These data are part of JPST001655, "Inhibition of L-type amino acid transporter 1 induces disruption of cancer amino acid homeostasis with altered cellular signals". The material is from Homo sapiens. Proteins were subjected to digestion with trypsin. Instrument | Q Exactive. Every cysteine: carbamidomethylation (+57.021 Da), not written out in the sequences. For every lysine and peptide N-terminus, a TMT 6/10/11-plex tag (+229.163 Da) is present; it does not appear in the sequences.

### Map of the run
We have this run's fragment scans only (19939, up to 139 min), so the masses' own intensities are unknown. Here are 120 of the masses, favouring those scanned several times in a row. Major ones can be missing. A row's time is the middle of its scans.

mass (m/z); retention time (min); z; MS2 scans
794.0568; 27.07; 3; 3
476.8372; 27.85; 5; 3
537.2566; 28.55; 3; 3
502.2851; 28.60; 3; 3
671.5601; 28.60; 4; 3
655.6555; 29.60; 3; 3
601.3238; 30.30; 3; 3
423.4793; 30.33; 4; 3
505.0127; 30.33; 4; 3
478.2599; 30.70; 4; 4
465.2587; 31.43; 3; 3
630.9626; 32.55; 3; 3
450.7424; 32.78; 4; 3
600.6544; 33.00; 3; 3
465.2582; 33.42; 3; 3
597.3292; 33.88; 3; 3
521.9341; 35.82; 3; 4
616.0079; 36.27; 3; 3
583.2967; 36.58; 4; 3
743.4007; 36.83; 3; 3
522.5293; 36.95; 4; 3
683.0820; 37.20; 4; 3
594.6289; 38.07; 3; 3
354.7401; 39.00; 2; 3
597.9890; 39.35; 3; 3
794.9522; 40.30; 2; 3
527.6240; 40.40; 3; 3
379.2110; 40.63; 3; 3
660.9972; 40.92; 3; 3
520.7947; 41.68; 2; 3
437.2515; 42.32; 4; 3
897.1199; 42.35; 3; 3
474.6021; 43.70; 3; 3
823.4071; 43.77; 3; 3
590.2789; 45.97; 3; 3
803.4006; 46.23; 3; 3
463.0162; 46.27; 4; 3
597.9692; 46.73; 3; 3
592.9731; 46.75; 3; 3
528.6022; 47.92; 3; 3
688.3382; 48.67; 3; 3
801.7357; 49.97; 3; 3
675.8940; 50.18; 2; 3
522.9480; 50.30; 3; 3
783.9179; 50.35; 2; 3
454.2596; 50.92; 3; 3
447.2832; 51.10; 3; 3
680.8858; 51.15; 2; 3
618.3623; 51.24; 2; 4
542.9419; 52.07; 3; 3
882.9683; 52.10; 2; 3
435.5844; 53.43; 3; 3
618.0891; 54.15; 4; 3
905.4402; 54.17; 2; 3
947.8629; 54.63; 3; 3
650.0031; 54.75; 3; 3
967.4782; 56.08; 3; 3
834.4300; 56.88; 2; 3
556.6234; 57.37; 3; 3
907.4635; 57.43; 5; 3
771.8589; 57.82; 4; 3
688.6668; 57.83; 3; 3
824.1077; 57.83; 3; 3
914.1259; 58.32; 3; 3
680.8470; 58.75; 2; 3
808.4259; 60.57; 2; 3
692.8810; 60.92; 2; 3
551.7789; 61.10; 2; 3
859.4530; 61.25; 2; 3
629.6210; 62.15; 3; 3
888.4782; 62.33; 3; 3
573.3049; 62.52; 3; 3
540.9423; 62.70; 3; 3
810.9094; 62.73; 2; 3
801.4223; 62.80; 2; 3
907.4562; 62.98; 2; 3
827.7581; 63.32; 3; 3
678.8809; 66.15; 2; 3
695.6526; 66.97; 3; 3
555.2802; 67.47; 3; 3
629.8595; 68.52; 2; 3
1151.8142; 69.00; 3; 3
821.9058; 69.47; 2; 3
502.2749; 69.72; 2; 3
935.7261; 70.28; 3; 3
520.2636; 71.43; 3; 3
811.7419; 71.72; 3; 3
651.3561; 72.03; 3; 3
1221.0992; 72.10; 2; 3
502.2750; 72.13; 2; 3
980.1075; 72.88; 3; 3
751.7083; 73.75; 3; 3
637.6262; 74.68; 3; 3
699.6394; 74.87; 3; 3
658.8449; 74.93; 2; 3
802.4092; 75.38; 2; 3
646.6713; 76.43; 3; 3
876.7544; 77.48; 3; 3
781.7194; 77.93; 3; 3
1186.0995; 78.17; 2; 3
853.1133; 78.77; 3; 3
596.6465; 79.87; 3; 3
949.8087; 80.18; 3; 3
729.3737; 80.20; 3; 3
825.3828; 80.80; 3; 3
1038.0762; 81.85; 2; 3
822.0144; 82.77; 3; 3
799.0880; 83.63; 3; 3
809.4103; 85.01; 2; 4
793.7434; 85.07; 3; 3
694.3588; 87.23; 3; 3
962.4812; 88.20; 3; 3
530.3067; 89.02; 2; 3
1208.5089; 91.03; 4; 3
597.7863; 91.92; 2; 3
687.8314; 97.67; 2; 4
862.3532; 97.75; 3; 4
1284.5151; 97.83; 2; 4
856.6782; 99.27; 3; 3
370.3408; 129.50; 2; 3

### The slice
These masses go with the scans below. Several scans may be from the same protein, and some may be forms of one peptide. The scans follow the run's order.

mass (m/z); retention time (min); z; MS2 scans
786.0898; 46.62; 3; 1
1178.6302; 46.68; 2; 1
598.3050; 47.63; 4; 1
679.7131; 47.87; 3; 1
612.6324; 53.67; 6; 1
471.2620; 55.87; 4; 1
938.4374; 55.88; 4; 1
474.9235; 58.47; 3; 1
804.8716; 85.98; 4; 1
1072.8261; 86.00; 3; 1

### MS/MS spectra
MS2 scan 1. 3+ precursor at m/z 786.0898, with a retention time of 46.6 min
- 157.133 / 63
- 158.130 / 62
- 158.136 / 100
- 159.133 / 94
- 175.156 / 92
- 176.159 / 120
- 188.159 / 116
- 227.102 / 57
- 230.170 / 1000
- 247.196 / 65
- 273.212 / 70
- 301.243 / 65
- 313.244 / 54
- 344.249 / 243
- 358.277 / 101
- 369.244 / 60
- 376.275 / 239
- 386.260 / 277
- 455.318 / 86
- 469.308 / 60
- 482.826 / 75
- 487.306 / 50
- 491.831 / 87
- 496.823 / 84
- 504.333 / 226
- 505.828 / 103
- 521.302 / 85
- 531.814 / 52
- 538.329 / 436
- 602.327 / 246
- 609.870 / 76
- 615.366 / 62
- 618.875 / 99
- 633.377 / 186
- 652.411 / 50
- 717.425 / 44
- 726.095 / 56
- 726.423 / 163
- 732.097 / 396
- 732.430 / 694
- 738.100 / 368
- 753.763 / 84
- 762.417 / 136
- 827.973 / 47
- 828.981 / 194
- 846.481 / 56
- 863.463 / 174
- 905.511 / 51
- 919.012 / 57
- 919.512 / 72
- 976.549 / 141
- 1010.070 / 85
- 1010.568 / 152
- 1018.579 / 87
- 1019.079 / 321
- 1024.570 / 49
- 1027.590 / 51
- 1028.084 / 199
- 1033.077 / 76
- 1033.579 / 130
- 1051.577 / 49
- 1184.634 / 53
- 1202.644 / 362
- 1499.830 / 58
Fragment ions: 376.275 = y1; 504.333 = y2; 633.377 = y3; 762.417 = y4; 863.463 = y5; 976.549 = y6; 1202.644 = y8; 828.981 = y10++; 487.306 = y2-NH3; 615.366 = y3-H2O; 1184.634 = y8-H2O; 469.308 = b2-CH4SO; 602.327 = b3-H3PO4; 358.277 = a1; 230.170 = whole tag
Top candidate: RM(ox)S(ph)PKPELTEEQK (prob. 99%)

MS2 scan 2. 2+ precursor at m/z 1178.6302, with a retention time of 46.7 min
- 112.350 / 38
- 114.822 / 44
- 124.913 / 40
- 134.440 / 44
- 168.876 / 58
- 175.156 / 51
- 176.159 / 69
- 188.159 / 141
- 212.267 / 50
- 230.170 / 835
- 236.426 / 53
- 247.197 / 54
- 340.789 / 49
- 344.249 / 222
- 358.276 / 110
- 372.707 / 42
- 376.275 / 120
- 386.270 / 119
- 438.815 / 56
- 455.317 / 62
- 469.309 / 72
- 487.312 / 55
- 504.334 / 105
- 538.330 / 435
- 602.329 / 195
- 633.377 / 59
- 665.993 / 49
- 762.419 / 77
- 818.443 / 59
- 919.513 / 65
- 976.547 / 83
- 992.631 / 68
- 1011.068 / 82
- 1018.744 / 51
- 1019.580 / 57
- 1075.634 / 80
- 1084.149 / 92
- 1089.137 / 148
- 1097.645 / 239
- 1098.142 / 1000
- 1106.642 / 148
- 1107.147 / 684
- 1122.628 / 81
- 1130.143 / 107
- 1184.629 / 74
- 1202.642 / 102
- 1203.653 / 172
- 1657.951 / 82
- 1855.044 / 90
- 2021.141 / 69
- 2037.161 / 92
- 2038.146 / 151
The same neutral mass as scan 1, in a different charge state and at about the same time. The peaks in common include scan 1's y1, y2, y3, y4, y6 and y8.
Fragment ions: 376.275 = y1; 504.334 = y2; 633.377 = y3; 762.419 = y4; 976.547 = y6; 1202.642 = y8; 386.270 = b1; 487.312 = y2-NH3; 1184.629 = y8-H2O; 469.309 = b2-CH4SO; 602.329 = b3-H3PO4; 358.276 = a1; 230.170 = whole tag
Top candidate: RM(ox)S(ph)PKPELTEEQK (prob. 99%)

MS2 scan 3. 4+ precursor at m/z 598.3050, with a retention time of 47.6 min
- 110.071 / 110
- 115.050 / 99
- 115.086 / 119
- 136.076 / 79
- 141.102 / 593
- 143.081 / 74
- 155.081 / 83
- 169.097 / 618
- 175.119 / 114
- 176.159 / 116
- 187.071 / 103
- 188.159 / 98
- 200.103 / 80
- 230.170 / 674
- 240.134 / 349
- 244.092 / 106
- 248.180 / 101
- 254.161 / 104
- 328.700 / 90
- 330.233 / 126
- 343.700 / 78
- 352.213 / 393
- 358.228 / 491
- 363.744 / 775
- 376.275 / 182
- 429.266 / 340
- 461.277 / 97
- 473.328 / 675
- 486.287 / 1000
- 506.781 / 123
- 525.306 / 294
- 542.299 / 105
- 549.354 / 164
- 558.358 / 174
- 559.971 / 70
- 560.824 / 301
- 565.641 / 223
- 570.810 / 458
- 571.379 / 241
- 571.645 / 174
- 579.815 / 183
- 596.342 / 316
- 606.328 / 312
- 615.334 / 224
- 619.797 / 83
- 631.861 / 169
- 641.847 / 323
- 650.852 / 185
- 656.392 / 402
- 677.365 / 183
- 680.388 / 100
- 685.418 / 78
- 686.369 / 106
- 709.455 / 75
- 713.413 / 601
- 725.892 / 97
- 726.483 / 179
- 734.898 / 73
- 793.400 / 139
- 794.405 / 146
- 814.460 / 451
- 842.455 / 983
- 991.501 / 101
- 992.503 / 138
Fragment ions: 376.275 = y1; 473.328 = y2; 726.483 = y4; 363.744 = y4++; 619.797 = y9++; 358.228 = b1; 429.266 = b2; 486.287 = b3; 656.392 = b5; 713.413 = b6; 842.455 = b7; 709.455 = y4-NH3; 506.781 = y7-H3PO4++; 542.299 = y8-H3PO4++; 570.810 = y9-H3PO4++; 606.328 = y10-H3PO4++; 641.847 = y11-H3PO4++; 677.365 = y12-H3PO4++; 725.892 = y13-H3PO4++; 330.233 = a1; 685.418 = a6; 814.460 = a7; 115.050 = int GG; 115.086 = int AA-CO; 141.102 = int PA-CO; 143.081 = int AA; 169.097 = int PA; 187.071 = int GE; 200.103 = int AAG; 240.134 = int PAA; 244.092 = int GGE; 254.161 = int PR; 230.170 = whole tag
Top candidate: QAGIGGEPAAAGAGCS(ph)PRPK (prob. 99%)

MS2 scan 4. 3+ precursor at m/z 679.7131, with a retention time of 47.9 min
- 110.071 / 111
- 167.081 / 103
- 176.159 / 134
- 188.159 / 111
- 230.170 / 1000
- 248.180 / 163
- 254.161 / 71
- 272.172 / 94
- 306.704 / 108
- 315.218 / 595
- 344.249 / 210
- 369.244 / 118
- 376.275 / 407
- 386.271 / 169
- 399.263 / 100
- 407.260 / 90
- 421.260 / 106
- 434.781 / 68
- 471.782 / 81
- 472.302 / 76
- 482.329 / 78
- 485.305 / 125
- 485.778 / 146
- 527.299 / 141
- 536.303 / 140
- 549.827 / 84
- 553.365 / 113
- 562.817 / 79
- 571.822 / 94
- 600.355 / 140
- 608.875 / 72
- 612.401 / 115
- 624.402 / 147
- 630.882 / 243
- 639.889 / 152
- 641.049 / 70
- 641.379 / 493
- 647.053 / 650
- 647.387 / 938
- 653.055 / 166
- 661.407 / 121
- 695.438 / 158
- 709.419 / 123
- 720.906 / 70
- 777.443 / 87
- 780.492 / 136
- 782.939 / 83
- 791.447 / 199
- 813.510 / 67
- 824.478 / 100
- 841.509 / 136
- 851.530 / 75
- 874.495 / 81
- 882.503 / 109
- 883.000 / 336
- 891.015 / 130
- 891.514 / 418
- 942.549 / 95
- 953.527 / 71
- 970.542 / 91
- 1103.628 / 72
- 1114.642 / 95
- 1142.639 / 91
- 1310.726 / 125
Fragment ions: 376.275 = y1; 315.218 = y3++; 386.271 = b1; 841.509 = b6; 421.260 = b6++; 970.542 = b7; 485.778 = b7++; 536.303 = b8++; 1142.639 = b9; 571.822 = b9++; 612.401 = y3-NH3; 306.704 = y3-NH3++; 399.263 = y5-H3PO4++; 434.781 = y6-H3PO4++; 485.305 = y7-H3PO4++; 549.827 = y8-H3PO4++; 720.906 = y12-H3PO4++; 777.443 = y13-H3PO4++; 482.329 = b2-NH3; 553.365 = b3-NH3; 624.402 = b4-NH3; 695.438 = b5-NH3; 824.478 = b6-NH3; 953.527 = b7-NH3; 527.299 = b8-H2O++; 562.817 = b9-H2O++; 1310.726 = b11-H3PO4; 813.510 = a6; 942.549 = a7; 1114.642 = a9; 647.053 = prec-H3PO4+++; 230.170 = whole tag; 647.387 = prec-H3PO4+++ isotope
Top candidate: RLAAAEETAVS(ph)PRK (prob. 99%)

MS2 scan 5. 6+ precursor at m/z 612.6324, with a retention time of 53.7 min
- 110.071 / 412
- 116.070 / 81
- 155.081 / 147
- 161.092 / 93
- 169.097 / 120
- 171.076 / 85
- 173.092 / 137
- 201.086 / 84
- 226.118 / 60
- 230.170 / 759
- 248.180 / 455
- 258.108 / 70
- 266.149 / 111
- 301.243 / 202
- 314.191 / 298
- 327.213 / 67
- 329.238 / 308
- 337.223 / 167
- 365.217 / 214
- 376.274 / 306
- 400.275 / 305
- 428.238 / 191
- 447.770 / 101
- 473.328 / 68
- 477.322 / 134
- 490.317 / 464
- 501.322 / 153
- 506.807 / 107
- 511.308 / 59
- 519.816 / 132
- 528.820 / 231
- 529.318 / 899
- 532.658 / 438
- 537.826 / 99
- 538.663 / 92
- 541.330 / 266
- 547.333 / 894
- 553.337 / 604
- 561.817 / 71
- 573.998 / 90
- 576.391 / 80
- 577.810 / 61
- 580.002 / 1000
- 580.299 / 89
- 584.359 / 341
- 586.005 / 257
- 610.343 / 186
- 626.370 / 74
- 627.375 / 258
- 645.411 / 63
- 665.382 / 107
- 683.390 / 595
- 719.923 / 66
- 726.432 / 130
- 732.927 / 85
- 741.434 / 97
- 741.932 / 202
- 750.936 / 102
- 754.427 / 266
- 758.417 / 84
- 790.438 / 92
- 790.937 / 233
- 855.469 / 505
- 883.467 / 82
Fragment ions: 376.274 = y1; 490.317 = y2; 627.375 = y3; 314.191 = y3++; 758.417 = y4; 855.469 = y5; 428.238 = y5++; 561.817 = y8++; 610.343 = y9++; 110.071 = Imm-H; 230.170 = whole tag
Top candidate: ARVAEPGAEATS(ph)STGEESGSEHPPAVPMHNK at M+2 (prob. 10%) or ARVAEPGAEATSSTGEES(ph)GSEHPPAVPMHNK at M+2 (prob. 10%) or ARVAEPGAEATSS(ph)TGEESGSEHPPAVPMHNK at M+2 (prob. 10%) or ARVAEPGAEATSSTGEESGS(ph)EHPPAVPMHNK at M+2 (prob. 10%)

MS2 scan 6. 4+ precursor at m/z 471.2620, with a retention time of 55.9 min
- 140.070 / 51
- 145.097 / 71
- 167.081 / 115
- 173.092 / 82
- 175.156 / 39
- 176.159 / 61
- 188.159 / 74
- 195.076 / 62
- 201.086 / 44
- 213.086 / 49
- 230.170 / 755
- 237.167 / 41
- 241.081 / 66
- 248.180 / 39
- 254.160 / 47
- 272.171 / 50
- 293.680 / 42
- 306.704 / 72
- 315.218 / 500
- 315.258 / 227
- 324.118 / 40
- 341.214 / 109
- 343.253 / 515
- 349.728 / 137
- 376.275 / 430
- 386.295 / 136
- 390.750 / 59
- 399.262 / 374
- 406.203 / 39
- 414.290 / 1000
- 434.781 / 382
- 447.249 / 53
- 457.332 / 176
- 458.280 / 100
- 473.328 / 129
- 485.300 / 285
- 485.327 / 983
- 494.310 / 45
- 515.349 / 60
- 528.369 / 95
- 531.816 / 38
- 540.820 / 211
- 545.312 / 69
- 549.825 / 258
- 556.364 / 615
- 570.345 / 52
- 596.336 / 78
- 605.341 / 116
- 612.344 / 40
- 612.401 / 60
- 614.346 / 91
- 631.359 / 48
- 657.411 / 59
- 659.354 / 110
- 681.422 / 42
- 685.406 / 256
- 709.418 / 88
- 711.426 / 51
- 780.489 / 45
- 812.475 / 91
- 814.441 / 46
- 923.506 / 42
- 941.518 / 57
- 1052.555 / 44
Fragment ions: 376.275 = y1; 315.218 = y3++; 343.253 = b1; 414.290 = b2; 485.327 = b3; 556.364 = b4; 685.406 = b5; 814.441 = b6; 515.349 = y2-NH3; 612.401 = y3-NH3; 306.704 = y3-NH3++; 349.728 = y4-H3PO4++; 399.262 = y5-H3PO4++; 434.781 = y6-H3PO4++; 485.300 = y7-H3PO4++; 549.825 = y8-H3PO4++; 614.346 = y9-H3PO4++; 315.258 = a1; 386.295 = a2; 457.332 = a3; 528.369 = a4; 657.411 = a5; 145.097 = int TA-CO; 173.092 = int TA; 201.086 = int AE; 254.160 = int PR; 230.170 = whole tag
Top candidate: LAAAEETAVS(ph)PRK at M+1 (prob. 95%)

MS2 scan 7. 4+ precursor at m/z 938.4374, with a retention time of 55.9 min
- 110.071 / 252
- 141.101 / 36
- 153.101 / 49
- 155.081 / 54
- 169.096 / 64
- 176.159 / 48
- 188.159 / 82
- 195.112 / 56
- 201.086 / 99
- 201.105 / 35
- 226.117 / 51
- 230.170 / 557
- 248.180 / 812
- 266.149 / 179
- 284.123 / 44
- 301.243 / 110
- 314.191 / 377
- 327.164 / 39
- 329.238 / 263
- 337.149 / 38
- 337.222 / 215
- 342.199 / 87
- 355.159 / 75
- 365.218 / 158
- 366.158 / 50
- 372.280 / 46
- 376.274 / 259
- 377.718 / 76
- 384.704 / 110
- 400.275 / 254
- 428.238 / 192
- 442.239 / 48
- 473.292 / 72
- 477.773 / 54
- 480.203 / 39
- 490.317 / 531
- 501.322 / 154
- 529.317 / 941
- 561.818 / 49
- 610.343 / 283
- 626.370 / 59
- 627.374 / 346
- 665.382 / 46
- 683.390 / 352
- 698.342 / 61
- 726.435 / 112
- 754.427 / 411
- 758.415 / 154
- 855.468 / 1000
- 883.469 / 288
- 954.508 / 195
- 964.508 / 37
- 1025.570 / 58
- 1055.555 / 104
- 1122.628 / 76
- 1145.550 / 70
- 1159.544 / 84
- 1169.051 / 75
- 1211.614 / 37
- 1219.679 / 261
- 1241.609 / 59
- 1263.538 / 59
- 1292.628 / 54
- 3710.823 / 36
Fragment ions: 376.274 = y1; 490.317 = y2; 627.374 = y3; 314.191 = y3++; 758.415 = y4; 855.468 = y5; 428.238 = y5++; 477.773 = y6++; 1025.570 = y7; 1122.628 = y8; 561.818 = y8++; 1219.679 = y9; 610.343 = y9++; 473.292 = y2-NH3; 226.117 = int PGA; 266.149 = int PPA; 284.123 = int EPG; 355.159 = int AEPG; 365.218 = int PPAV; 366.158 = int PMH; 480.203 = int PMHN; 110.071 = Imm-H; 230.170 = whole tag
Top candidate: ARVAEPGAEATSSTGEES(ph)GS(ph)EHPPAVPMHNK at M+2 (prob. 10%) or ARVAEPGAEATS(ph)STGEESGS(ph)EHPPAVPMHNK at M+2 (prob. 10%) or ARVAEPGAEATS(ph)STGEES(ph)GSEHPPAVPMHNK at M+2 (prob. 10%) or ARVAEPGAEATSS(ph)TGEESGS(ph)EHPPAVPMHNK at M+2 (prob. 5%)

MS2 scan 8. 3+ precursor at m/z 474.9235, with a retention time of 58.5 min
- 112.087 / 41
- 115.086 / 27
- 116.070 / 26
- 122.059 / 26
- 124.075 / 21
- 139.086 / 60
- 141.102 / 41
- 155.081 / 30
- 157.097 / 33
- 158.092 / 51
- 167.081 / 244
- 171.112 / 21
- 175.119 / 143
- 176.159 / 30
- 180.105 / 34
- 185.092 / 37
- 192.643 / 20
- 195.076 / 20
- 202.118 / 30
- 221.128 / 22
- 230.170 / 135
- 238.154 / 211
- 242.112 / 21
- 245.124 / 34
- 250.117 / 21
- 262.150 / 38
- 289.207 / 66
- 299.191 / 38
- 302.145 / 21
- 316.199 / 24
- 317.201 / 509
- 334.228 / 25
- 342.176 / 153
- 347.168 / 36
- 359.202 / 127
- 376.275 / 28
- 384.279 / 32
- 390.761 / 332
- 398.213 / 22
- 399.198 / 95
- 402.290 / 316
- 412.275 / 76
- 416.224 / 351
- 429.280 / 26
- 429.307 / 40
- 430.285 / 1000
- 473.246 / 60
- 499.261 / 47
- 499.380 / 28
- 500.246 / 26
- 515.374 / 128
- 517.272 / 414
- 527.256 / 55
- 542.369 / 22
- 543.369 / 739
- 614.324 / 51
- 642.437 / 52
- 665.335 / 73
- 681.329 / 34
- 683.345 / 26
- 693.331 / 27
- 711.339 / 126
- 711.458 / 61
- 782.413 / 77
Fragment ions: 175.119 = y1; 262.150 = y2; 359.202 = y3; 180.105 = y3++; 416.224 = y4; 517.272 = y5; 614.324 = y6; 317.201 = b1; 430.285 = b2; 543.369 = b3; 642.437 = b4; 158.092 = y1-NH3; 245.124 = y2-NH3; 342.176 = y3-NH3; 398.213 = y4-H2O; 399.198 = y4-NH3; 499.261 = y5-H2O; 500.246 = y5-NH3; 683.345 = y7-H3PO4; 782.413 = y8-H3PO4; 412.275 = b2-H2O; 711.458 = b5-H3PO4; 289.207 = a1; 402.290 = a2; 515.374 = a3; 155.081 = int GP; 157.097 = int PS-CO; 167.081 = int PS-H2O; 185.092 = int PS; 242.112 = int GPS; 112.087 = Imm-R-NH3; 230.170 = whole tag
Top candidate: SILVS(ph)PTGPSR (prob. 99%)

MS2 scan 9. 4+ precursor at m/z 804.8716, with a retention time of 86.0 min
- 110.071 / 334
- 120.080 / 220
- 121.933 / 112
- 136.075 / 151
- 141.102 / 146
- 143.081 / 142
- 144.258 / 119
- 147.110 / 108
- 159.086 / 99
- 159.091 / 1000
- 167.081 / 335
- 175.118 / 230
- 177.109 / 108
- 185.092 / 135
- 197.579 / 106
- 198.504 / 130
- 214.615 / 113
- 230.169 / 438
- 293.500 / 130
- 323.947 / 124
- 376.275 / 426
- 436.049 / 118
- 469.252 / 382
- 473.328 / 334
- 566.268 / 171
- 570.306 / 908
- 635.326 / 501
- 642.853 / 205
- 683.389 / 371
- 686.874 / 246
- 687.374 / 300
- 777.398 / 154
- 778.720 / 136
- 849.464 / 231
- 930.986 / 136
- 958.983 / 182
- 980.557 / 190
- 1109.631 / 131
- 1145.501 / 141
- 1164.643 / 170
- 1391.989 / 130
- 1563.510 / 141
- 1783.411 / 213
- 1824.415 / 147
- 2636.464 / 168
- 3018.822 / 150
Fragment ions: 175.118 = y1; 570.306 = b4; 683.389 = b5; 980.557 = b8; 1164.643 = b10; 686.874 = b12++; 469.252 = y5-H3PO4; 849.464 = b7-H2O; 110.071 = Imm-H; 159.091 = Imm-W; 230.169 = whole tag; 687.374 = b12++ isotope
Top candidate: AGPDLPSLPSHALEDEGWAAAAPS(ph)PGS(ph)AR (prob. 90%)

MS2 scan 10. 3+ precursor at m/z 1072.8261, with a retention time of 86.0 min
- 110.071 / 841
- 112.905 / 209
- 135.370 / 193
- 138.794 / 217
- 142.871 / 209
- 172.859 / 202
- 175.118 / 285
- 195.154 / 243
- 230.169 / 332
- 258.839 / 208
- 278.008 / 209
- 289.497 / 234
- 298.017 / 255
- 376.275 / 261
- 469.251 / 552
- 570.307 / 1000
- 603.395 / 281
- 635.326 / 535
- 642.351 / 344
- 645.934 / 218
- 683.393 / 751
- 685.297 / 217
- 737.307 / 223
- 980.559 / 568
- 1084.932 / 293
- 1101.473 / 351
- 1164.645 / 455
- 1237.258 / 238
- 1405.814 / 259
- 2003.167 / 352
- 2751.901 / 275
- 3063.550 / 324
Same neutral mass as scan 9, in a different charge state and at about the same time. Shared peaks include scan 9's b4, b5, b8, b10 and y1.
Fragment ions: 175.118 = y1; 570.307 = b4; 683.393 = b5; 980.559 = b8; 1164.645 = b10; 469.251 = y5-H3PO4; 642.351 = b11-H2O++; 110.071 = Imm-H; 230.169 = whole tag
Top candidate: AGPDLPSLPSHALEDEGWAAAAPS(ph)PGS(ph)AR (prob. 50%) or AGPDLPSLPS(ph)HALEDEGWAAAAPSPGS(ph)AR (prob. 5%)

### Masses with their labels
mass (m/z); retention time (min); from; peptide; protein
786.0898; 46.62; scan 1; RM(ox)S(ph)PKPELTEEQK; CETN2
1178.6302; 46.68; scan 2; RM(ox)S(ph)PKPELTEEQK; CETN2
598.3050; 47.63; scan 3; QAGIGGEPAAAGAGCS(ph)PRPK; MSL1
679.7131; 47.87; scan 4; RLAAAEETAVS(ph)PRK; PAXX
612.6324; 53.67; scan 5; ARVAEPGAEATS(ph)STGEESGSEHPPAVPMHNK at M+2 (only a guess); RRP1B, if the peptide is right
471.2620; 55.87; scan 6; LAAAEETAVS(ph)PRK at M+1; PAXX
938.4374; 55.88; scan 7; ARVAEPGAEATSSTGEES(ph)GS(ph)EHPPAVPMHNK at M+2 (only a guess); RRP1B, if the peptide is right
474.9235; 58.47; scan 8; SILVS(ph)PTGPSR; RRP1B
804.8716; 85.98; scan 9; AGPDLPSLPSHALEDEGWAAAAPS(ph)PGS(ph)AR; CDC42EP4
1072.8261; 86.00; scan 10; AGPDLPSLPSHALEDEGWAAAAPS(ph)PGS(ph)AR (uncertain); CDC42EP4, if the peptide is right

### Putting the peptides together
- Scans 4 and 6: 2 peptides of Protein PAXX (PAXX, Q9BUH6). These scans cover residues 138-151 of its 204 residues.